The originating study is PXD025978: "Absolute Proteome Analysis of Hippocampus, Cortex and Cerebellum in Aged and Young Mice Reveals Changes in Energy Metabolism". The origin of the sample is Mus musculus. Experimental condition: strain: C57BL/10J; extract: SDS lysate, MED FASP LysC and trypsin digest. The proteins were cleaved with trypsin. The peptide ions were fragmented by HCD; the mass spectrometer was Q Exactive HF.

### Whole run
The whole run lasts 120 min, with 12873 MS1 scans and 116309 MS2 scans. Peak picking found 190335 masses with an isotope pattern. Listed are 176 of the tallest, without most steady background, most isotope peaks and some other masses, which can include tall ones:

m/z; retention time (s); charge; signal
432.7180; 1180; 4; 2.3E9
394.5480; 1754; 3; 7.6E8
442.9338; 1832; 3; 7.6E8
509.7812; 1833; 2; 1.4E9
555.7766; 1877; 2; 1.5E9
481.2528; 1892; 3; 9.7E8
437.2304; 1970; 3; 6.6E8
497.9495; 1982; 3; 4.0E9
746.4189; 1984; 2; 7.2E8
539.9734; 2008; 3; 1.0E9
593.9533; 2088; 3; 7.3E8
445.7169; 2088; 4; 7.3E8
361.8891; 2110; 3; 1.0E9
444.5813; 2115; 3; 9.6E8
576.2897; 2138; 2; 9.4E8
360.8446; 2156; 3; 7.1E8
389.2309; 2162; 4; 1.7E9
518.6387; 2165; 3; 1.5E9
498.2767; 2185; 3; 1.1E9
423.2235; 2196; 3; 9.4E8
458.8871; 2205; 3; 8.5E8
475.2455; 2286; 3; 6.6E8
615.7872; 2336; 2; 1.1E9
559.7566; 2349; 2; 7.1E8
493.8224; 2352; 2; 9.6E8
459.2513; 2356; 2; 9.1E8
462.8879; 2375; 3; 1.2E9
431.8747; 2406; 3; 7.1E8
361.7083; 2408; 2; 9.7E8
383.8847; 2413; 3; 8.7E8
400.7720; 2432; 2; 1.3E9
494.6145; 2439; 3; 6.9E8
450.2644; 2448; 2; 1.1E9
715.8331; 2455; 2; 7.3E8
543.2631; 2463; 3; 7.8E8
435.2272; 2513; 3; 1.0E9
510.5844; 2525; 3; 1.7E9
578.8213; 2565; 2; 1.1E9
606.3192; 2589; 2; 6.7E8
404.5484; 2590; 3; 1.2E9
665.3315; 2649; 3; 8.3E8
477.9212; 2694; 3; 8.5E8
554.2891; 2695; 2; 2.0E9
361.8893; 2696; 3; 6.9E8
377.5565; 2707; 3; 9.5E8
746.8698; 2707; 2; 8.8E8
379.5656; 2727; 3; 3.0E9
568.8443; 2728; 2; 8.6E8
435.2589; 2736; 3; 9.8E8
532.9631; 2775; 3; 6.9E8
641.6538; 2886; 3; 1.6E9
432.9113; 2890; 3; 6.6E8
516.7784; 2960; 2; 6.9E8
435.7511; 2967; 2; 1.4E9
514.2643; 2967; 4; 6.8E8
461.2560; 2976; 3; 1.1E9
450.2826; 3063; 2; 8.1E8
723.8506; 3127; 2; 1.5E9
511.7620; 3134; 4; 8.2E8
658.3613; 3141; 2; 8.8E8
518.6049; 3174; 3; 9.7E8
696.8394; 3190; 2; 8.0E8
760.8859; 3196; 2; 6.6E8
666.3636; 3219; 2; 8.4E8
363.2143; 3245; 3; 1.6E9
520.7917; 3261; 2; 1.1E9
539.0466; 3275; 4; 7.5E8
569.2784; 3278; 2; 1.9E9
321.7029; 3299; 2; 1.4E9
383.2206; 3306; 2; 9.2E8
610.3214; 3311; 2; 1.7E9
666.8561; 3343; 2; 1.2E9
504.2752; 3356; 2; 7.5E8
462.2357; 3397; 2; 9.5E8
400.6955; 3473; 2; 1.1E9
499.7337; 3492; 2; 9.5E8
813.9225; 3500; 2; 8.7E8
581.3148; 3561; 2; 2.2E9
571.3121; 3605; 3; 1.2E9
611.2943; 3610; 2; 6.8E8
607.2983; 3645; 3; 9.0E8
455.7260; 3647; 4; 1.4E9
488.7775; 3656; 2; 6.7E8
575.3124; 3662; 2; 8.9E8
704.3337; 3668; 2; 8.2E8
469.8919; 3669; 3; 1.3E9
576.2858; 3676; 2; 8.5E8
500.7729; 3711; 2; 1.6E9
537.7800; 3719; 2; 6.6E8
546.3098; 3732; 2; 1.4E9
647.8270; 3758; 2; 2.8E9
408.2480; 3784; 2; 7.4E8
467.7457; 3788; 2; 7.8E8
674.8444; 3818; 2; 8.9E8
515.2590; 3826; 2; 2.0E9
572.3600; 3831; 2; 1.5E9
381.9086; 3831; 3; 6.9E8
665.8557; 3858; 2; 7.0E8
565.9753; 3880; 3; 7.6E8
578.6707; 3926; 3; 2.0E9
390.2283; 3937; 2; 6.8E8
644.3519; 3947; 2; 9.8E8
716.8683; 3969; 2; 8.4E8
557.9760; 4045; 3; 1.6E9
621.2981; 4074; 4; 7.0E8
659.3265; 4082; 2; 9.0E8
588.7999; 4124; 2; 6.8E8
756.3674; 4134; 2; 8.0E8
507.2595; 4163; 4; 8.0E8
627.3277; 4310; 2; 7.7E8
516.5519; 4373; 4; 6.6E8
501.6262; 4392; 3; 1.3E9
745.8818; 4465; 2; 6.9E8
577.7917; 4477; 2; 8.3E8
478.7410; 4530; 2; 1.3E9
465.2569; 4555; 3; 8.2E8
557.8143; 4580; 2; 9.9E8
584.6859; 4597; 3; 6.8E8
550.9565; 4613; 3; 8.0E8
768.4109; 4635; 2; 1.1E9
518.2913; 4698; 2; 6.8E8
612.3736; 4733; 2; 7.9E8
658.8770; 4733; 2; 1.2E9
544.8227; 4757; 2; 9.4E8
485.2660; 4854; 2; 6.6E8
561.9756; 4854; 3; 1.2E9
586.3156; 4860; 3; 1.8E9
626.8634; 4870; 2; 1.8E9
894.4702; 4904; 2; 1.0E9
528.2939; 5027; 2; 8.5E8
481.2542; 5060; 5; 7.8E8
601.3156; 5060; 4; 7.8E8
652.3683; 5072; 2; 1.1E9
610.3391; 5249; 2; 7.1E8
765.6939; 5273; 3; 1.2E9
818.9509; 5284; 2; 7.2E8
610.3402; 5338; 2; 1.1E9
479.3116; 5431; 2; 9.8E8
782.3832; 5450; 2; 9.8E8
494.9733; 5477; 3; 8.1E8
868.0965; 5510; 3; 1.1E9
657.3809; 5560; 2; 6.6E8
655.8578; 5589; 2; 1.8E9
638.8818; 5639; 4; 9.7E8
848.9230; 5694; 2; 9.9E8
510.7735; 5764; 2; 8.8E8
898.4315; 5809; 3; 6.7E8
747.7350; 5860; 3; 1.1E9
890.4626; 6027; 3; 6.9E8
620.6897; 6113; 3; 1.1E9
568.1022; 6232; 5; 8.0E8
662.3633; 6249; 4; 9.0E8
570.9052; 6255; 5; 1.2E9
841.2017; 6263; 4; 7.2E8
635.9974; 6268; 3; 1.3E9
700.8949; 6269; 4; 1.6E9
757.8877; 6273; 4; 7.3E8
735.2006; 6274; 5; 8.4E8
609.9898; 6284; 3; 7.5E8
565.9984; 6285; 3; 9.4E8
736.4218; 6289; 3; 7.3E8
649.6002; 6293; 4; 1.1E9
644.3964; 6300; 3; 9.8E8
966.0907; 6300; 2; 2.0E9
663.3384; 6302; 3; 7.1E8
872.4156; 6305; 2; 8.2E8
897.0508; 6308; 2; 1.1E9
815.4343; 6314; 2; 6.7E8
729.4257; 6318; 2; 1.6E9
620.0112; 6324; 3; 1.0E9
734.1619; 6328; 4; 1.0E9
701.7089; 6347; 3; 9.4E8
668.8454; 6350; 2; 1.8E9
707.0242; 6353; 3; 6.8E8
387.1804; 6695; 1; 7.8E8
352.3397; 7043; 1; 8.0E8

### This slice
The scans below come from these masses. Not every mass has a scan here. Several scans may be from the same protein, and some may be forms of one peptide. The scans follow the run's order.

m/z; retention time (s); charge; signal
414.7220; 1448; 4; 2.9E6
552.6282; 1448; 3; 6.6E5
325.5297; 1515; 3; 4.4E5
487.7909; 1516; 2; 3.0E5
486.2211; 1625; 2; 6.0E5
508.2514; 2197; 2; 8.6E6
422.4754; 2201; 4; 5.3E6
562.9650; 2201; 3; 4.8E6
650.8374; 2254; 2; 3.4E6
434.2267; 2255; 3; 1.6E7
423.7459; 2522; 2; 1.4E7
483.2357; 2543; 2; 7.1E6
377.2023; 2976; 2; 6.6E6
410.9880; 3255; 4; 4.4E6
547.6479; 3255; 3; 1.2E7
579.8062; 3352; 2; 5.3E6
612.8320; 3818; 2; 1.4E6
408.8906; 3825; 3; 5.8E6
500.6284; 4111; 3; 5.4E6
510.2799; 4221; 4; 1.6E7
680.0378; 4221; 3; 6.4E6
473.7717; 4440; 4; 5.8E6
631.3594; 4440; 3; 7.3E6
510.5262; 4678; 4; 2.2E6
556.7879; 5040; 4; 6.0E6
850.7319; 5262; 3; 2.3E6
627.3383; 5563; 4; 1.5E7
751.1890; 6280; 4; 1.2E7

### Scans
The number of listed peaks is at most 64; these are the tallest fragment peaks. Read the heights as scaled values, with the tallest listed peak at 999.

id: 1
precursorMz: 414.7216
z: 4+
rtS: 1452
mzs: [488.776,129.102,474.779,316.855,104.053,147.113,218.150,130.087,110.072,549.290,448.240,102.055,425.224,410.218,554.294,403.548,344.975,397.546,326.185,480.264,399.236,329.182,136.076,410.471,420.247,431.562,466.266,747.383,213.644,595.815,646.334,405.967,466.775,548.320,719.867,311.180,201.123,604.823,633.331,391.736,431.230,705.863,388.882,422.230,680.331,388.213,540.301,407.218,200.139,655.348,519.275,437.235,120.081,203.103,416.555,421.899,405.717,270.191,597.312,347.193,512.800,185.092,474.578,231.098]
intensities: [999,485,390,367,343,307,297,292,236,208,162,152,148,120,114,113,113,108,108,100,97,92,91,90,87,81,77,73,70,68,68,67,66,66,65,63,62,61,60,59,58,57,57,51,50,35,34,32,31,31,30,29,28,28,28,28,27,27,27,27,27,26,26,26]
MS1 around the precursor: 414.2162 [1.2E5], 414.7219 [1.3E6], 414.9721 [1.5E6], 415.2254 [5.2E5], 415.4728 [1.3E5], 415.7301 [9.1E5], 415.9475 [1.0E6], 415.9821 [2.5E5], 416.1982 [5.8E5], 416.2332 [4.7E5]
Assigned peaks: 147.113 y1 +K | 218.150 y2 +A | 347.193 y3 +E | 448.240 y4 +T | 549.290 y5 +T | 680.331 y6 +M | 270.191 b2 +RL | 399.236 b3 +E | 391.736 b6^2+ +INR | 420.247 b7^2+ +G | 488.776 b8^2+ +H | 326.185 b8^3+ | 554.294 b9^2+ +M | 604.823 b10^2+ +T | 403.548 b10^3+ | 655.348 b11^2+ +T | 437.235 b11^3+ | 719.867 b12^2+ +E | 129.102 y1-H2O | 130.087 y1-NH3 | 200.139 y2-H2O | 201.123 y2-NH3 | 329.182 y3-H2O | 480.264 b8-NH3^2+ | 595.815 b10-H2O^2+ | 646.334 b11-H2O^2+ | 410.218 precursor-H2O^4+ | 410.471 precursor-NH3^4+ | 185.092 int(TT-H2O) | 203.103 int(TT) | 231.098 int(TE) | 102.055 imm. E | 104.053 imm. M | 110.072 imm. H
Peptide: RLEINRGHMTTEAK [near certain, 99%]

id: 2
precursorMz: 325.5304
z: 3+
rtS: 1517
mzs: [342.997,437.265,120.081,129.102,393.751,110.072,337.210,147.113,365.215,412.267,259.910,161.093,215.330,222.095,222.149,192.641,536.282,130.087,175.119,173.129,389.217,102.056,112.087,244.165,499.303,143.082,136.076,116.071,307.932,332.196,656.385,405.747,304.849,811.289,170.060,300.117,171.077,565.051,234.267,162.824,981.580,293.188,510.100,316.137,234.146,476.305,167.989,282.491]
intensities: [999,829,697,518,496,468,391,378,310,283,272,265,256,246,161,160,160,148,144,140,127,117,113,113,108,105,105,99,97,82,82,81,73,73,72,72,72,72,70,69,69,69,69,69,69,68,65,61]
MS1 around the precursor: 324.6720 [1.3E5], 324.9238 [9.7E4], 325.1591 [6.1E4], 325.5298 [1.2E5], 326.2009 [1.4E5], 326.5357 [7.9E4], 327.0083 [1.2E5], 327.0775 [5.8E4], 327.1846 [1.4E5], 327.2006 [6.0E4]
Assigned peaks: 175.119 y1 +R | 337.210 y6^2+ | 393.751 y7^2+ +I | 437.265 y8^2+ +S | 365.215 b7^2+ | 656.385 y6-NH3 | 171.077 b2-H2O | 161.093 a2 | 112.087 imm. R-NH3
Peptide: TSIARSIAR [very likely, 95%]

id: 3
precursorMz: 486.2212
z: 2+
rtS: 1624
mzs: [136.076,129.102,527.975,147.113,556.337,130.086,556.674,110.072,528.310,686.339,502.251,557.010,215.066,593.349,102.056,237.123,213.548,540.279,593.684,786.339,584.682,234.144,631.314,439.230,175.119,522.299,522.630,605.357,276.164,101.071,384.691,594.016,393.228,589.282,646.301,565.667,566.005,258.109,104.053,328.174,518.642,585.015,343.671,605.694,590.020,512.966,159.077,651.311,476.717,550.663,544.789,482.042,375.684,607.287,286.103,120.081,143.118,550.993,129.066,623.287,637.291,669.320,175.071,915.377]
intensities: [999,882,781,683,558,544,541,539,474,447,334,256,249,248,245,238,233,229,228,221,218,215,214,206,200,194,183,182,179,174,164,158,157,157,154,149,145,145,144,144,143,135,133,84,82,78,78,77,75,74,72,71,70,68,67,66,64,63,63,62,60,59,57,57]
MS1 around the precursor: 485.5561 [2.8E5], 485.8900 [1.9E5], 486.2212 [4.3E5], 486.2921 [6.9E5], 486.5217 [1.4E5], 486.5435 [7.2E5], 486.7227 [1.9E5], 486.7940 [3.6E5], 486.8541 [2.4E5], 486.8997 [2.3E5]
Assigned peaks: 147.113 y1 +K | 502.251 y4 +PEE | 589.282 y5 +S | 686.339 y6 +P | 343.671 y6^2+ | 215.066 b2 +(ac)-GD | 286.103 b3 +A | 129.102 y1-H2O | 130.086 y1-NH3 | 258.109 a3 | 102.056 imm. E
Peptide: (ac)-GDAPSPEEK [likely, 80%]

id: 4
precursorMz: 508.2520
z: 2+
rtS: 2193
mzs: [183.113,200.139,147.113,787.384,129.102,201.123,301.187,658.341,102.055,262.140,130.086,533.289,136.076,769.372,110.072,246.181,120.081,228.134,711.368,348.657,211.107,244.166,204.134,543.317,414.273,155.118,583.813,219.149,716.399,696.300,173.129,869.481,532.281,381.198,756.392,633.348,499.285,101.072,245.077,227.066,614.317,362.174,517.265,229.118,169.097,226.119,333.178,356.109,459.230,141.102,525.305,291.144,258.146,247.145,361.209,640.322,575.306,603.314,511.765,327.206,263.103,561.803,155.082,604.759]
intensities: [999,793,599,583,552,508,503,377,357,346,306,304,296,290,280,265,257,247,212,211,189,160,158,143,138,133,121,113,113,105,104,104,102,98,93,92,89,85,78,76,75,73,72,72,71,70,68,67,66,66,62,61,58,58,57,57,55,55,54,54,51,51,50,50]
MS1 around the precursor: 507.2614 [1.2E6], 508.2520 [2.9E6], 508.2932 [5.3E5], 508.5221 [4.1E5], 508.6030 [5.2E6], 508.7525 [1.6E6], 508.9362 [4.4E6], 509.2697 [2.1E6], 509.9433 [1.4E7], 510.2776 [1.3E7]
Assigned peaks: 147.113 y1 +K | 244.166 y2 +P | 301.187 y3 +G | 414.273 y4 +L | 543.317 y5 +E | 658.341 y6 +D | 787.384 y7 +E | 229.118 b2 +EV | 129.102 y1-H2O | 130.086 y1-NH3 | 525.305 y5-H2O | 769.372 y7-H2O | 211.107 b2-H2O | 102.055 a1 | 201.123 a2
Peptide: EVEDELGPK [near certain, 99%]

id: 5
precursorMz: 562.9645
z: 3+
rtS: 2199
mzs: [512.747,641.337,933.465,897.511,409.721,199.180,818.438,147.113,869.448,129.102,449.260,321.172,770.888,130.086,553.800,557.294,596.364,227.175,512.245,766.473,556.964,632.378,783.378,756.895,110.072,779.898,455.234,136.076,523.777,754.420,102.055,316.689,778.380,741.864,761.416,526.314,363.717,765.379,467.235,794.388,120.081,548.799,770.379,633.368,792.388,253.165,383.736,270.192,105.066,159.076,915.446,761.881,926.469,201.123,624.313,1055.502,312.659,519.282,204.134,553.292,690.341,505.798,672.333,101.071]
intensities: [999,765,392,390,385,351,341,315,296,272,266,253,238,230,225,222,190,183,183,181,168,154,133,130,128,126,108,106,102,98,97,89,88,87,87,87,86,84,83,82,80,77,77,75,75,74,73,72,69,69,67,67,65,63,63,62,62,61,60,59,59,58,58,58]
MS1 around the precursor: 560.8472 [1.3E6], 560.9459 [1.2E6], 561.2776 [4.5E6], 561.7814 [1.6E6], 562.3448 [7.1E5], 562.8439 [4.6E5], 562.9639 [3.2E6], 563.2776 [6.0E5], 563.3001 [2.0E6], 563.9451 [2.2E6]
Assigned peaks: 147.113 y1 +K | 632.378 y5 | 316.689 y5^2+ | 761.416 y6 +E | 818.438 y7 +G | 409.721 y7^2+ | 933.465 y8 +D | 467.235 y8^2+ | 523.777 y9^2+ +L | 270.192 b2 +LR | 526.314 b4 +QQ | 641.337 b5 +D | 321.172 b5^2+ | 754.420 b6 +L | 869.448 b7 +D | 926.469 b8 +G | 1055.502 b9 +E | 770.888 b13^2+ | 129.102 y1-H2O | 130.086 y1-NH3 | 915.446 y8-H2O | 253.165 b2-NH3 | 624.313 b5-NH3 | 312.659 b5-NH3^2+ | 761.881 b13-H2O^2+ | 556.964 precursor-H2O^3+ | 557.294 precursor-NH3^3+ | 101.071 imm. Q | 102.055 imm. E
Peptide: LRQQDLDGELRSEK [near certain, 99%]

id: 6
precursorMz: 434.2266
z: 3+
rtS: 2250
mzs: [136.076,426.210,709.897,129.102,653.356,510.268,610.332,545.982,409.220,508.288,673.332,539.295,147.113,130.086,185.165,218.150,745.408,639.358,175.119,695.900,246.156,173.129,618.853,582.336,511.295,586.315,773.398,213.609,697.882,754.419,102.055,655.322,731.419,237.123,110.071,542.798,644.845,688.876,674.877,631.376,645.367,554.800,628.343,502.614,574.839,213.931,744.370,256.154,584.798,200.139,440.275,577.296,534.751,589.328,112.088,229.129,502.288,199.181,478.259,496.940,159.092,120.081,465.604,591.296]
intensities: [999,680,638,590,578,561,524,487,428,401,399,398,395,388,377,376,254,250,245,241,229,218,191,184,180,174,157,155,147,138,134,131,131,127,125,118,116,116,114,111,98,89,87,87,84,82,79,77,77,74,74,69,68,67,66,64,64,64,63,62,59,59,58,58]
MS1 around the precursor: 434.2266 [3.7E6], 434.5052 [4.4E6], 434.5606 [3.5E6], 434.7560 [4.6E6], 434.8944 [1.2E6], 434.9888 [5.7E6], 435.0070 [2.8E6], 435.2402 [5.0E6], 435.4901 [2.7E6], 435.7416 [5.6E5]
Assigned peaks: 175.119 y1 +R | 246.156 y2 +A | 409.220 y3 +Y | 510.268 y4 +T | 673.332 y5 +Y | 744.370 y6 +A | 542.798 y9^2+ +ARI | 586.315 y10^2+ +S | 628.343 b6 | 229.129 y2-NH3 | 655.322 y5-H2O | 426.210 b4-H2O | 213.609 b4-H2O^2+ | 539.295 b5-H2O | 610.332 b6-H2O | 773.398 b7-H2O | 102.055 a1 | 112.088 imm. R-NH3 | 136.076 imm. Y
Peptide: ESARIAYTYAR [near certain, 99%]

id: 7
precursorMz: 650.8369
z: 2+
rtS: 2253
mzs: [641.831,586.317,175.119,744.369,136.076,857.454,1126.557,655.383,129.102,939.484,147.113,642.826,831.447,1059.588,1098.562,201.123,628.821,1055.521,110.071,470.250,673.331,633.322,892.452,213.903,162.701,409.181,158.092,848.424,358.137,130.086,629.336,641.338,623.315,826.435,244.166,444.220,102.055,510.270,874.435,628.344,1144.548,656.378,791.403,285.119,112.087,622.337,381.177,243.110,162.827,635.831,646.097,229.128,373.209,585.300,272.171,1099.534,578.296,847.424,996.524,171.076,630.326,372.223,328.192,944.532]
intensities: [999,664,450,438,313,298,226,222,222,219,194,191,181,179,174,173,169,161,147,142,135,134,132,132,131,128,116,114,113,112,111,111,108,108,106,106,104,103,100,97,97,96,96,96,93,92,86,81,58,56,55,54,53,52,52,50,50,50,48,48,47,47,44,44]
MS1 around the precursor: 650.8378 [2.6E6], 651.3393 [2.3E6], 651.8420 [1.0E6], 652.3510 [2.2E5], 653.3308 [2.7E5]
The same neutral mass as scan 6, in a different charge state and at about the same time. Recurring here: that scan's b6, y1, y4, y5, y6 and y10^2+.
Assigned peaks: 175.119 y1 +R | 510.270 y4 +TYA | 673.331 y5 +Y | 744.369 y6 +A | 857.454 y7 +I | 586.317 y10^2+ +SAR | 444.220 b4 | 628.344 b6 +IA | 791.403 b7 +Y | 892.452 b8 +T | 1055.521 b9 +Y | 1126.557 b10 +A | 158.092 y1-NH3 | 229.128 y2-NH3 | 996.524 y8-NH3 | 874.435 b8-H2O | 102.055 a1 | 1098.562 a10 | 641.831 precursor-H2O^2+ | 112.087 imm. R-NH3 | 136.076 imm. Y
Peptide: ESARIAYTYAR [near certain, 99%]

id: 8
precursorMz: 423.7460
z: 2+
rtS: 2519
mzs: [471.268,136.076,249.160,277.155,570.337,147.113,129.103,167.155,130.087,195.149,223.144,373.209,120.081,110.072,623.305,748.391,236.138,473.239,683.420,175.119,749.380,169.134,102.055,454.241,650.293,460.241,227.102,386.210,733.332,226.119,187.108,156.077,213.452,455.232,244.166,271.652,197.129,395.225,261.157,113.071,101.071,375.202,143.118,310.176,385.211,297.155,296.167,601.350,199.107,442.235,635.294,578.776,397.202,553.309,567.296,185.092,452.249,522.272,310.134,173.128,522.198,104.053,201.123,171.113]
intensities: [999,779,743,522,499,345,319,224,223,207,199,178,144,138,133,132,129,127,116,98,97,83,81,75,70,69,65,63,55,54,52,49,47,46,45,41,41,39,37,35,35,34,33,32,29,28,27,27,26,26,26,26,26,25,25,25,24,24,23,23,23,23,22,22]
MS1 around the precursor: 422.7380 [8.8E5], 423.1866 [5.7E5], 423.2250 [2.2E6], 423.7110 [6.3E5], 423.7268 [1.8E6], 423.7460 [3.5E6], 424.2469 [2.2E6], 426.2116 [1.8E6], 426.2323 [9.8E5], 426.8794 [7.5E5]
Assigned peaks: 175.119 y1 +R | 471.268 y4 +PQA | 236.138 y4^2+ | 570.337 y5 +V | 683.420 y6 +L | 277.155 b2 +YL | 454.241 y4-NH3 | 553.309 y5-NH3 | 249.160 a2 | 169.134 int(VP-CO) | 197.129 int(VP) | 226.119 int(PQ) | 297.155 int(PQA) | 101.071 imm. Q | 136.076 imm. Y
Peptide: YLVPQAR [very likely, 85%]

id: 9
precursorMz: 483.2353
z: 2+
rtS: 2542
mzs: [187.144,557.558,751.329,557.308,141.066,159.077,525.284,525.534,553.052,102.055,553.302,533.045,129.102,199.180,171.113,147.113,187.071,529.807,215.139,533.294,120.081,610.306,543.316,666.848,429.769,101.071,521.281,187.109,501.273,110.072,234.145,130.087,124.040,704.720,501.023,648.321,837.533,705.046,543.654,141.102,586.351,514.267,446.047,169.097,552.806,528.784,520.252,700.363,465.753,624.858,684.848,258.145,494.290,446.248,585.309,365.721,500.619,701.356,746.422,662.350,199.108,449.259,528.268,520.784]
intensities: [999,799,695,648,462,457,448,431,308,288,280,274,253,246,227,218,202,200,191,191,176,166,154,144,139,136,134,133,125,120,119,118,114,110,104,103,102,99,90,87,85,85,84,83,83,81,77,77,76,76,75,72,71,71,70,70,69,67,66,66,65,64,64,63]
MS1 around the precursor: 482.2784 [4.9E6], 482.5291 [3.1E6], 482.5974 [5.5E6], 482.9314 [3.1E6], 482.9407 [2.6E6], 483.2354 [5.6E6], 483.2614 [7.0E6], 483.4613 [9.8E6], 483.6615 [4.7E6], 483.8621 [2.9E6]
Assigned peaks: 147.113 y1 +K | 234.145 y2 +S | 648.321 y6 | 751.329 y7 +C | 215.139 b2 +TL | 129.102 y1-H2O | 130.087 y1-NH3 | 187.144 a2 | 102.055 imm. E
Peptide: TLCGLDESK [near certain, 99%]

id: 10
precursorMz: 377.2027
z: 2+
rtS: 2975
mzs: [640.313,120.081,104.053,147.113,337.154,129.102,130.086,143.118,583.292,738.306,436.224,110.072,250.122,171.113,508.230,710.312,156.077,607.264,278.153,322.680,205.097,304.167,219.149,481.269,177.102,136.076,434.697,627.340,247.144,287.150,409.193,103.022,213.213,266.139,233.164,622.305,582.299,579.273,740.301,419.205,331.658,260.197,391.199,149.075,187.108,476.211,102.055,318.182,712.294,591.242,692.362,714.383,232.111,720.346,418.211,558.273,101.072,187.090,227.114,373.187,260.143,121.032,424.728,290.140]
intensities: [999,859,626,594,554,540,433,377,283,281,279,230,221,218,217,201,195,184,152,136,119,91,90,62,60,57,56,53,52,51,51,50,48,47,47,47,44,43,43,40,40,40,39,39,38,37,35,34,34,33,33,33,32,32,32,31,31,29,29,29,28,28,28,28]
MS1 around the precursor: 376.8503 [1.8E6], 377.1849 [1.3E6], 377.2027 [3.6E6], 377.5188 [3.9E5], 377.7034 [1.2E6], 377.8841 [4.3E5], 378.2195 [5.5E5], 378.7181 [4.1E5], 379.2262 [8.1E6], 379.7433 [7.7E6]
Assigned peaks: 147.113 y1 +K | 250.122 y2 +C | 337.154 y3 +S | 436.224 y4 +V | 583.292 y5 +F | 640.313 y6 +G | 171.113 b2 +LG | 318.182 b3 +F | 129.102 y1-H2O | 130.086 y1-NH3 | 232.111 y2-H2O | 418.211 y4-H2O | 622.305 y6-H2O | 143.118 a2 | 177.102 int(GF-CO) | 187.108 int(VS) | 205.097 int(GF) | 219.149 int(FV-CO) | 247.144 int(FV) | 304.167 int(GFV) | 391.199 int(GFVS) | 120.081 imm. F
Peptide: LGFVSCK [near certain, 99%]

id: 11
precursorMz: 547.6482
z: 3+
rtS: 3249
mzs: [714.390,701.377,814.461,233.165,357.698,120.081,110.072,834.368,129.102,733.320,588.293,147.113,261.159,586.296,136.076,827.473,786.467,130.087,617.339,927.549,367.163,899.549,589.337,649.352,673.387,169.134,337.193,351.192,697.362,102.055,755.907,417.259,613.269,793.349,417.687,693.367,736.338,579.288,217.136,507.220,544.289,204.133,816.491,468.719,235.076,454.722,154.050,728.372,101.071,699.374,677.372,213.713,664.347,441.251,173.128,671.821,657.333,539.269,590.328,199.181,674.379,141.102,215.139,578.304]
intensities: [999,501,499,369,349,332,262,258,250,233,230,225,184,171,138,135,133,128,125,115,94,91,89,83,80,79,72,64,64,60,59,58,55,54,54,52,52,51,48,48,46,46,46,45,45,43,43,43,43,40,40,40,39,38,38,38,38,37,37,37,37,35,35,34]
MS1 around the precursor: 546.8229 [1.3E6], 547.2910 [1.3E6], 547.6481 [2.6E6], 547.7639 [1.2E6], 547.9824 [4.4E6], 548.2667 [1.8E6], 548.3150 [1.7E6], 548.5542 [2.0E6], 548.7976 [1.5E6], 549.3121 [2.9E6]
Assigned peaks: 147.113 y1 +K | 417.259 y3 +NR | 617.339 y5 +AE | 714.390 y6 +P | 357.698 y6^2+ | 827.473 y7 +L | 588.293 b6 | 701.377 b7 +I | 351.192 b7^2+ | 814.461 b8 +I | 927.549 b9 +L | 129.102 y1-H2O | 130.087 y1-NH3 | 697.362 y6-NH3 | 786.467 a8 | 899.549 a9 | 102.055 imm. E
Peptide: RAGVTCIILPAENRK [near certain, 99%]

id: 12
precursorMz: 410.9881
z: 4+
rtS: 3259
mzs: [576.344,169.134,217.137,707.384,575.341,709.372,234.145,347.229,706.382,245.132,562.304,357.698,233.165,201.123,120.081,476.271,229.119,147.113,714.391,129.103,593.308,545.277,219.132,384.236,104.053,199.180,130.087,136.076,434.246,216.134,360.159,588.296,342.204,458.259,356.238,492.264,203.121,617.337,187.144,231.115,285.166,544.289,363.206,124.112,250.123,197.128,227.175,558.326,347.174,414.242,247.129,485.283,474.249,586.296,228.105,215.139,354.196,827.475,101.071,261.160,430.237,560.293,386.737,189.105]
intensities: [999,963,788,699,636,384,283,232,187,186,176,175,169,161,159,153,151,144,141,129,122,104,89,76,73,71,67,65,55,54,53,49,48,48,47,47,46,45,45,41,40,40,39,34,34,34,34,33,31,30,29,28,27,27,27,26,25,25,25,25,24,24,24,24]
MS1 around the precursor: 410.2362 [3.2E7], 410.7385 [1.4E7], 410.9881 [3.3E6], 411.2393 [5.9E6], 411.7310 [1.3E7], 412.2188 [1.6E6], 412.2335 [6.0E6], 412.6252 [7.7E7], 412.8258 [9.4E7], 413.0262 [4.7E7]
Same neutral mass as scan 11, in a different charge state and at about the same time. Recurring here: scan 11's b6, y1, y5, y6, y6^2+ and y7.
Assigned peaks: 147.113 y1 +K | 617.337 y5 | 714.391 y6 +P | 357.698 y6^2+ | 827.475 y7 +L | 414.242 y7^2+ | 285.166 b3 +RAG | 384.236 b4 +V | 485.283 b5 +T | 588.296 b6 +C | 129.103 y1-H2O | 130.087 y1-NH3 | 356.238 a4
Peptide: RAGVTCIILPAENRK [near certain, 99%]

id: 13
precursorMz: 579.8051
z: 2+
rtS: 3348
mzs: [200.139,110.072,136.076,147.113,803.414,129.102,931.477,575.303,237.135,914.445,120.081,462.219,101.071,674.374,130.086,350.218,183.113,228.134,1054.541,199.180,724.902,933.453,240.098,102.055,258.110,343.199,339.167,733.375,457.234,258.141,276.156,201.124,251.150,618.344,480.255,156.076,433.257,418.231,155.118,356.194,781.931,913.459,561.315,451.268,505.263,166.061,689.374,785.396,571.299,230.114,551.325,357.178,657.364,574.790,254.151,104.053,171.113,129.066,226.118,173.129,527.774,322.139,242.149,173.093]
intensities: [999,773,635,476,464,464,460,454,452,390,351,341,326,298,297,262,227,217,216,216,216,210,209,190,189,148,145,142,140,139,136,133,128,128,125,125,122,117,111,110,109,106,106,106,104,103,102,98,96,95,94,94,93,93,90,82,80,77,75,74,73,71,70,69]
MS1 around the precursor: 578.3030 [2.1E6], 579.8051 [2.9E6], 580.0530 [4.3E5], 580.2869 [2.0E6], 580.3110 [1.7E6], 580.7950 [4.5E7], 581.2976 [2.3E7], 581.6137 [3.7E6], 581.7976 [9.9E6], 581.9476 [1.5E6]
Assigned peaks: 147.113 y1 +K | 276.156 y2 +E | 462.219 y4 +GE | 575.303 y5 +L | 674.374 y6 +V | 803.414 y7 +E | 931.477 y8 +Q | 228.134 b2 +NL | 356.194 b3 +Q | 129.102 y1-H2O | 130.086 y1-NH3 | 258.141 y2-H2O | 785.396 y7-H2O | 913.459 y8-H2O | 914.445 y8-NH3 | 457.234 y8-H2O^2+ | 339.167 b3-NH3 | 200.139 a2 | 571.299 precursor-NH3^2+ | 357.178 int(QEV) | 101.071 imm. Q | 102.055 imm. E
Peptide: NLQEVLGEEK [near certain, 99%]

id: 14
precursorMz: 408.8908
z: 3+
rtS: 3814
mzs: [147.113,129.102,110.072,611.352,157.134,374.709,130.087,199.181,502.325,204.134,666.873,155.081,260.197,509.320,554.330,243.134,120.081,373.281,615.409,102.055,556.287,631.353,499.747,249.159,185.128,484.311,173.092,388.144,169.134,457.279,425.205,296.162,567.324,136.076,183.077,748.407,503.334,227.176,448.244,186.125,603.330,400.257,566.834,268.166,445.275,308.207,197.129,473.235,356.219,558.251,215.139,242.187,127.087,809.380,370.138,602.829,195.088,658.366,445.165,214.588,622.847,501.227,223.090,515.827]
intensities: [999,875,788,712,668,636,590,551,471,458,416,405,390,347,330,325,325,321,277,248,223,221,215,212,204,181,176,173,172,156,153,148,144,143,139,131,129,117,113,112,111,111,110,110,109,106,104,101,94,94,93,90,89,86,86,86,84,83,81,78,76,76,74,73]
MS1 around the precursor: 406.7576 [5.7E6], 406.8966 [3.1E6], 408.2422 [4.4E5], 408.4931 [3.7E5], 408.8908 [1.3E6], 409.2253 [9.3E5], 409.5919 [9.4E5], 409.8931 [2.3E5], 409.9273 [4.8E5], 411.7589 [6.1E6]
Assigned peaks: 147.113 y1 +K | 204.134 y2 +G | 457.279 y5 +PGV | 554.330 y6 +P | 611.352 y7 +G | 748.407 y8 +H | 374.709 y8^2+ | 448.244 y9^2+ +F | 499.747 y10^2+ +C | 556.287 y11^2+ +L | 227.176 b2 +IL | 129.102 y1-H2O | 130.087 y1-NH3 | 186.125 y2-H2O | 199.181 a2 | 127.087 int(GP-CO) | 155.081 int(GP) | 195.088 int(HG) | 388.144 int(CFH) | 445.165 int(CFHG) | 501.227 int(LCFH) | 110.072 imm. H | 120.081 imm. F
Peptide: ILCFHGPPGVGK [near certain, 99%]

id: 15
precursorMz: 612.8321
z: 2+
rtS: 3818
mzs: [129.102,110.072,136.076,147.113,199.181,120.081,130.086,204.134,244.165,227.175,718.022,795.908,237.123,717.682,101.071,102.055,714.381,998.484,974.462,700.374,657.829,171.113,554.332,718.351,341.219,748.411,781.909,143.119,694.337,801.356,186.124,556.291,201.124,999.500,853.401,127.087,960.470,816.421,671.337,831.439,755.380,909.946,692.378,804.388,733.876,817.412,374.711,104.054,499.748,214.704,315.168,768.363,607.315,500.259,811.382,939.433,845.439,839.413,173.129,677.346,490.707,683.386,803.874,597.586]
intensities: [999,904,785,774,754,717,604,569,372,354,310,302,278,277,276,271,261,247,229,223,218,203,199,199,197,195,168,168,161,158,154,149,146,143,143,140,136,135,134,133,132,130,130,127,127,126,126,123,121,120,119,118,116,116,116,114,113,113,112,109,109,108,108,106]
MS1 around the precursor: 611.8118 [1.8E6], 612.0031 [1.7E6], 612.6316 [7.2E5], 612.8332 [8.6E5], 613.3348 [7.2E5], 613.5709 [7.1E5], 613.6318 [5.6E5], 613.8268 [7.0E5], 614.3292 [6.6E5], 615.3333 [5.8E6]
The same neutral mass as scan 14, in a different charge state and at about the same time. Recurring here: that scan's b2, y1, y2, y6, y8, y8^2+, y10^2+ and y11^2+.
Assigned peaks: 147.113 y1 +K | 204.134 y2 +G | 554.332 y6 | 748.411 y8 +HG | 374.711 y8^2+ | 998.484 y10 +CF | 499.748 y10^2+ | 556.291 y11^2+ +L | 227.175 b2 +IL | 671.337 b6 | 129.102 y1-H2O | 130.086 y1-NH3 | 186.124 y2-H2O | 199.181 a2 | 110.072 imm. H | 120.081 imm. F
Peptide: ILCFHGPPGVGK [near certain, 99%]

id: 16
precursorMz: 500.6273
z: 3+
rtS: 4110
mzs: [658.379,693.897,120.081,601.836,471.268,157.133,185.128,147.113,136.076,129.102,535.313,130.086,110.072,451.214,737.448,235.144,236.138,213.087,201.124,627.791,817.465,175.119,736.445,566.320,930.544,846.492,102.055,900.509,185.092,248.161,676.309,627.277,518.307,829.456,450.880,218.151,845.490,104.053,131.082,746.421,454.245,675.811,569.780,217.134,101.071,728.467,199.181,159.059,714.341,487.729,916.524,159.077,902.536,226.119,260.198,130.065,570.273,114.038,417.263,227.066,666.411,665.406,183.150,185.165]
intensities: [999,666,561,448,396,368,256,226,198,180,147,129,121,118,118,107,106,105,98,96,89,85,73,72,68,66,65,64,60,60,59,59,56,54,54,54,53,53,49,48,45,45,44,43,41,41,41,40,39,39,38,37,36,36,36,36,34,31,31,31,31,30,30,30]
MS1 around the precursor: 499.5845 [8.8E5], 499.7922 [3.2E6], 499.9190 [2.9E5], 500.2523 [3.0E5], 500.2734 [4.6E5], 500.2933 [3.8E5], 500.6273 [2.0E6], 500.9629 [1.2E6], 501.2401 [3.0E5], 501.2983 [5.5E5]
Compared with scan 8, this peptide measures about 653.38 Da heavier. Recurring here: that scan's y1, y4 and y4^2+. Shifted by that mass: scan 8's b2 to 930.544 (b8 here).
Assigned peaks: 175.119 y1 +R | 471.268 y4 +PQA | 236.138 y4^2+ | 846.492 y7 +YLV | 566.320 y9^2+ +ER | 601.836 y10^2+ +A | 658.379 y11^2+ +I | 693.897 y12^2+ +A | 185.128 b2 +LA | 817.465 b7 | 930.544 b8 +L | 454.245 y4-NH3 | 829.456 y7-NH3 | 157.133 a2 | 226.119 int(PQ) | 101.071 imm. Q | 102.055 imm. E | 136.076 imm. Y
Peptide: LAIAERYLVPQAR [near certain, 99%]

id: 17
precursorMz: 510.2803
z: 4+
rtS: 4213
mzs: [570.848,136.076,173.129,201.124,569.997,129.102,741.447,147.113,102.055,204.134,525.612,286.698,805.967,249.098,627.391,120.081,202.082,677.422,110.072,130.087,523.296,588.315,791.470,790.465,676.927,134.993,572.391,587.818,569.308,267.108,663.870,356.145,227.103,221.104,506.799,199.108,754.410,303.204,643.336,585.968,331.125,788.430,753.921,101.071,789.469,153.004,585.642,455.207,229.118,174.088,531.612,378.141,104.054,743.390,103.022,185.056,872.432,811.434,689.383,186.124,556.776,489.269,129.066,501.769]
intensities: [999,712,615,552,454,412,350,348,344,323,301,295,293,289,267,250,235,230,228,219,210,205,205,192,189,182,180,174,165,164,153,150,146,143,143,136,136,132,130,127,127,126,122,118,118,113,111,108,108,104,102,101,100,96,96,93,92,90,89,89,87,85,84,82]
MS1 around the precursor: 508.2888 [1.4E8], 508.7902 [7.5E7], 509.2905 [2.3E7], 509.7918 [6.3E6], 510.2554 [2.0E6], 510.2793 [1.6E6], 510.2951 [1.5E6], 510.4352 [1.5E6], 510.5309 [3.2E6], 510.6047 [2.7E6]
Assigned peaks: 147.113 y1 +K | 204.134 y2 +G | 303.204 y3 +V | 572.391 y5 +IR | 286.698 y5^2+ | 570.848 y10^2+ | 627.391 y11^2+ +I | 676.927 y12^2+ +V | 741.447 y13^2+ +E | 805.967 y14^2+ +E | 569.997 y15^3+ +P | 202.082 b2 +NS | 331.125 b3 +E | 129.102 y1-H2O | 130.087 y1-NH3 | 186.124 y2-H2O | 185.056 b2-NH3 | 174.088 a2 | 356.145 int(EPE) | 569.308 int(PSRLD) | 102.055 imm. E
Peptide: NSEPEEVIPSRLDIRVGK [near certain, 99%]

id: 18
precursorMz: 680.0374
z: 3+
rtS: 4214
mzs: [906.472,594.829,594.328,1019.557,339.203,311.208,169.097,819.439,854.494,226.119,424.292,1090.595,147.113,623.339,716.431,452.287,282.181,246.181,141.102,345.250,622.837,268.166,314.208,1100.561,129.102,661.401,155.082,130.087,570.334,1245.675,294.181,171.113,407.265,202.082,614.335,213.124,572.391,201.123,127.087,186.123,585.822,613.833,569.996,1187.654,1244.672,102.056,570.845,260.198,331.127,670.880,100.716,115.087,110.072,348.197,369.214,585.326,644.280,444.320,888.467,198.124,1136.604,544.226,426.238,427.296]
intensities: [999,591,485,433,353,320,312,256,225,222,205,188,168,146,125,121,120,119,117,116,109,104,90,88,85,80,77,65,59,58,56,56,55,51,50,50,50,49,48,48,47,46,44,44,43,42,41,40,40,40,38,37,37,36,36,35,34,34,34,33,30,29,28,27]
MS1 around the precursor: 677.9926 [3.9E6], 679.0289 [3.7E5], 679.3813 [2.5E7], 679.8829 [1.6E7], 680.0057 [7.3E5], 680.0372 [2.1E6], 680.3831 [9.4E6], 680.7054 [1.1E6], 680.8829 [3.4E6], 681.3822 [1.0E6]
Same neutral mass as scan 17, at another charge and at about the same time. Recurring here: that scan's b2, b3, y1, y5, y10^2+ and y15^3+.
Assigned peaks: 147.113 y1 +K | 572.391 y5 | 570.845 y10^2+ | 854.494 y15^2+ | 569.996 y15^3+ | 202.082 b2 +NS | 331.127 b3 +E | 129.102 y1-H2O | 130.087 y1-NH3 | 186.123 y2-H2O | 1019.557 precursor^2+ | 102.056 imm. E | 570.334 y15^3+ iso1
Peptide: NSEPEEVIPSRLDIRVGK [very likely, 90%]

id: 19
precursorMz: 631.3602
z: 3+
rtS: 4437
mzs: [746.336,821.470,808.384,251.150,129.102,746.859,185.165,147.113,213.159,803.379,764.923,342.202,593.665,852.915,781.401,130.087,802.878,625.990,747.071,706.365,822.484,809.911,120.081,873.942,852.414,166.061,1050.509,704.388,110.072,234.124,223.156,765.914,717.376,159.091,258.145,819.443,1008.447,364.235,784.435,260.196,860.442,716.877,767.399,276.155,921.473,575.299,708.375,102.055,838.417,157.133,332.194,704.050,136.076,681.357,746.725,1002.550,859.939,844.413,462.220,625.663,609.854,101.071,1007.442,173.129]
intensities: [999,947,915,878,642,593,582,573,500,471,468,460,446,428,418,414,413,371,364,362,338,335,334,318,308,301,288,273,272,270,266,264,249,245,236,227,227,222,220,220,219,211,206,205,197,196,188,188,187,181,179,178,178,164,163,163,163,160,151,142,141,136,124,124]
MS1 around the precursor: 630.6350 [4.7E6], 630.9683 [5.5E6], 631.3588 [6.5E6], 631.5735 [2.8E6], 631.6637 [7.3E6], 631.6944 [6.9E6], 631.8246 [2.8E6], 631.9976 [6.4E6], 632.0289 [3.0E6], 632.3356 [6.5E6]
Relative to scan 13, this peptide measures about 733.46 Da heavier. Recurring here: scan 13's y1, y2, y4 and y5.
Assigned peaks: 147.113 y1 +K | 276.155 y2 +E | 462.220 y4 +GE | 575.299 y5 +L | 708.375 y12^2+ | 764.923 y13^2+ +I | 821.470 y14^2+ +L | 593.665 y15^3+ +H | 251.150 b2 +LH | 364.235 b3 +L | 609.854 b10^2+ | 129.102 y1-H2O | 130.087 y1-NH3 | 258.145 y2-H2O | 223.156 a2 | 342.202 int(EVL) | 101.071 imm. Q | 102.055 imm. E | 110.072 imm. H
Peptide: LHLITRNLQEVLGEEK [near certain, 99%]

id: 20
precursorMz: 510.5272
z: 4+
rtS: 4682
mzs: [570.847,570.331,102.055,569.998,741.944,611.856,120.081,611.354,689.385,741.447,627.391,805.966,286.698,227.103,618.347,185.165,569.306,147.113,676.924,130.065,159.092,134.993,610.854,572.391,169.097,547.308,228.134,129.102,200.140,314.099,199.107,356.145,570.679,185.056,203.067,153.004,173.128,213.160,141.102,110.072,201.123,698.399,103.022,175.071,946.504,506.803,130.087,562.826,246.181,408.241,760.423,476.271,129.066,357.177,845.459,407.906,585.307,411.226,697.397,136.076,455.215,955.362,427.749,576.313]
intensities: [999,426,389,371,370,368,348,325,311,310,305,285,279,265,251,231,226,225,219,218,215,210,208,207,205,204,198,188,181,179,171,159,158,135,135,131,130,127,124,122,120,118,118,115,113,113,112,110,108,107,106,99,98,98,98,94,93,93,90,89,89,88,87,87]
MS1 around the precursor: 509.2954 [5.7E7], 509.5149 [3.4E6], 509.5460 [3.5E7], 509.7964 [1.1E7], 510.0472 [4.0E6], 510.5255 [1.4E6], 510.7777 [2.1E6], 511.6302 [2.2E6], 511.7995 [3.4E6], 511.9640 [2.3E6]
Relative to scan 17, this peptide measures about 0.99 Da heavier. The peaks in common include scan 17's y5, y5^2+, y10^2+, y11^2+, y12^2+, y13^2+, y14^2+ and y15^3+. Shifted by that mass: that scan's b2 to 203.067.
Assigned peaks: 147.113 y1 +K | 572.391 y5 | 286.698 y5^2+ | 570.847 y10^2+ | 627.391 y11^2+ +I | 676.924 y12^2+ +V | 741.447 y13^2+ +E | 805.966 y14^2+ +E | 569.998 y15^3+ +P | 427.749 y15^4+ | 203.067 b2 +N(deam)S | 129.102 y1-H2O | 130.087 y1-NH3 | 185.056 b2-H2O | 314.099 b3-H2O | 175.071 a2 | 356.145 int(EPE) | 455.215 int(PEEV) | 569.306 int(PSRLD) | 102.055 imm. E | 570.331 y15^3+ iso1 | 741.944 y13^2+ iso1
Peptide: N(deam)SEPEEVIPSRLDIRVGK [near certain, 98%]

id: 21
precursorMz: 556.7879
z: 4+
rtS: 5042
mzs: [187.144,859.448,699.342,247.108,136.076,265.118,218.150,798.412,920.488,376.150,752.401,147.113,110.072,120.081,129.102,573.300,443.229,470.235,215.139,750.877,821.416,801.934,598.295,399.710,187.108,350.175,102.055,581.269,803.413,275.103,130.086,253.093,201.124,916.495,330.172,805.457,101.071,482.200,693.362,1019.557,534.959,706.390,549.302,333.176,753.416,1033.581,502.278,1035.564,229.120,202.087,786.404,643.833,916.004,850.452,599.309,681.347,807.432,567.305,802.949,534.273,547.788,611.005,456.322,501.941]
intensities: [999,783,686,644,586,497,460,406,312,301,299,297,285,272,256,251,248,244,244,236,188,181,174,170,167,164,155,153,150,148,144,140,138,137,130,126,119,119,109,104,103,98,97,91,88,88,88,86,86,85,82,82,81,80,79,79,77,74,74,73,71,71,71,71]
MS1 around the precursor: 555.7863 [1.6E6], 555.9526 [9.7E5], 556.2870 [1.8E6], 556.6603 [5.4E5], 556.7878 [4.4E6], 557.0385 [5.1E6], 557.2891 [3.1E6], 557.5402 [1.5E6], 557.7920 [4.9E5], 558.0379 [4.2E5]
Assigned peaks: 147.113 y1 +K | 218.150 y2 +A | 333.176 y3 +D | 470.235 y4 +H | 598.295 y5 +Q | 699.342 y6 +T | 350.175 y6^2+ | 798.412 y7 +V | 399.710 y7^2+ | 752.401 y13^2+ | 501.941 y13^3+ | 801.934 y14^2+ +V | 534.959 y14^3+ | 859.448 y15^2+ +D | 573.300 y15^3+ | 129.102 y1-H2O | 130.086 y1-NH3 | 201.124 y2-NH3 | 581.269 y5-NH3 | 275.103 b2-H2O | 376.150 b3-H2O | 102.055 a1 | 265.118 a2 | 187.108 int(SV) | 187.144 int(TL-CO) | 215.139 int(TL) | 229.120 int(LD) | 253.093 int(HD) | 482.200 int(TQHD) | 101.071 imm. Q | 110.072 imm. H | 136.076 imm. Y | 502.278 y13^3+ iso1
Peptide: EYTLDVYRLSSVVTQHDAK [near certain, 99%]

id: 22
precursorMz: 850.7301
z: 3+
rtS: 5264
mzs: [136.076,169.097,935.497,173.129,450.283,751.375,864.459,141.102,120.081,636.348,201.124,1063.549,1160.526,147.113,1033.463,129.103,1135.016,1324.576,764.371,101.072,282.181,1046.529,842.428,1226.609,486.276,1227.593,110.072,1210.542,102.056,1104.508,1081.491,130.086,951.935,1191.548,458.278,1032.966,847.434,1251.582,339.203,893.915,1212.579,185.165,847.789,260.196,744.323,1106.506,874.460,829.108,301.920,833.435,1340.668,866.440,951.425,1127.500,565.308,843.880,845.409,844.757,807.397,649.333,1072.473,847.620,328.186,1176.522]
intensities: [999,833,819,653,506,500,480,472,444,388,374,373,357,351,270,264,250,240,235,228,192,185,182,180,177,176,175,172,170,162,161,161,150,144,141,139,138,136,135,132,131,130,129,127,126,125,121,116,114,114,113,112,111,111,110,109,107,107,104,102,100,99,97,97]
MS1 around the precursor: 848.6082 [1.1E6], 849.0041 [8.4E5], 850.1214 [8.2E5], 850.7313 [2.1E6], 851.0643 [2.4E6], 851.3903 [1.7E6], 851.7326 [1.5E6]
Assigned peaks: 147.113 y1 +K | 450.283 y3 +FR | 565.308 y4 +D | 636.348 y5 +A | 751.375 y6 +D | 864.459 y7 +L | 935.497 y8 +A | 1063.549 y9 +Q | 1226.609 y10 +Y | 1340.668 y11 +N | 893.915 y15^2+ | 951.425 y16^2+ +D | 1032.966 y17^2+ +Y | 1106.506 y18^2+ +F | 1135.016 y19^2+ +G | 1191.548 y20^2+ +L | 169.097 b2 +PA | 282.181 b3 +L | 339.203 b4 +G | 486.276 b5 +F | 649.333 b6 +Y | 764.371 b7 +D | 1081.491 b10 +TSE | 1210.542 b11 +E | 1324.576 b12 +N | 129.103 y1-H2O | 130.086 y1-NH3 | 847.434 y7-NH3 | 1046.529 y9-NH3 | 141.102 a2 | 458.278 a5 | 101.072 imm. Q | 102.056 imm. E | 120.081 imm. F | 136.076 imm. Y | 951.935 y16^2+ iso1 | 1033.463 y17^2+ iso1
Peptide: PALGFYDTSEENYQALDADFRK [near certain, 99%]

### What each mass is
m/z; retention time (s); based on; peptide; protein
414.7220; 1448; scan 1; RLEINRGHMTTEAK; Cdc5l
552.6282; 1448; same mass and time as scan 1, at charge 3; RLEINRGHMTTEAK; Cdc5l
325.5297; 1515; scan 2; TSIARSIAR; Lonp1
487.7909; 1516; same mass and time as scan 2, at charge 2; TSIARSIAR; Lonp1
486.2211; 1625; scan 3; (ac)-GDAPSPEEK (uncertain); Yars1, if the peptide is right
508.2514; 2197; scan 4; EVEDELGPK; Lonp1
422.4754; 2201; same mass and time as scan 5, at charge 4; LRQQDLDGELRSEK; Cdc5l
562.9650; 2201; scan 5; LRQQDLDGELRSEK; Cdc5l
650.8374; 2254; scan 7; ESARIAYTYAR; Lonp1
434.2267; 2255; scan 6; ESARIAYTYAR; Lonp1
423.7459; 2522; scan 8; YLVPQAR; Lonp1
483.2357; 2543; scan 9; TLCGLDESK; Lonp1
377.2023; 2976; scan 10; LGFVSCK; Yars1
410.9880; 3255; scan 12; RAGVTCIILPAENRK; Lonp1
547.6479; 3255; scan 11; RAGVTCIILPAENRK; Lonp1
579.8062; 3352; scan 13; NLQEVLGEEK; Yars1
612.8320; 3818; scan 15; ILCFHGPPGVGK; Lonp1
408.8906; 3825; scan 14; ILCFHGPPGVGK; Lonp1
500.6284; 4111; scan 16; LAIAERYLVPQAR; Lonp1
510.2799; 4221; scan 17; NSEPEEVIPSRLDIRVGK; Yars1
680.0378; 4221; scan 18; NSEPEEVIPSRLDIRVGK; Yars1
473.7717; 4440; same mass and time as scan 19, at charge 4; LHLITRNLQEVLGEEK; Yars1
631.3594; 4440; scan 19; LHLITRNLQEVLGEEK; Yars1
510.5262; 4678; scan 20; N(deam)SEPEEVIPSRLDIRVGK; Yars1
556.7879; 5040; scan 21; EYTLDVYRLSSVVTQHDAK; Yars1
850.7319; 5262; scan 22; PALGFYDTSEENYQALDADFRK; Cdc5l
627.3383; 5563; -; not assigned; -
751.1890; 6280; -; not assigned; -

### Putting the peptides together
- Scans 1, 5 and 22: 3 peptides of Cell division cycle 5-like protein (Cdc5l, Q6A068). These scans cover residues 220-255 and 695-708 of its 802 residues.
- Scans 2, 4, 6, 7, 8, 9, 11, 12, 14, 15 and 16: 8 peptides of Lon protease homolog, mitochondrial (Lonp1, Q8CGK3). These scans cover residues 234-242, 507-527, 656-677, 801-811 and 893-907 of its 949 residues.
- Scans 10, 13, 17, 18, 19, 20 and 21: 5 peptides of Tyrosine--tRNA ligase, cytoplasmic (Yars1, Q91WQ3). These scans cover residues 11-26, 128-146, 357-374 and 514-520 of its 528 residues. Scan 3 may belong here too.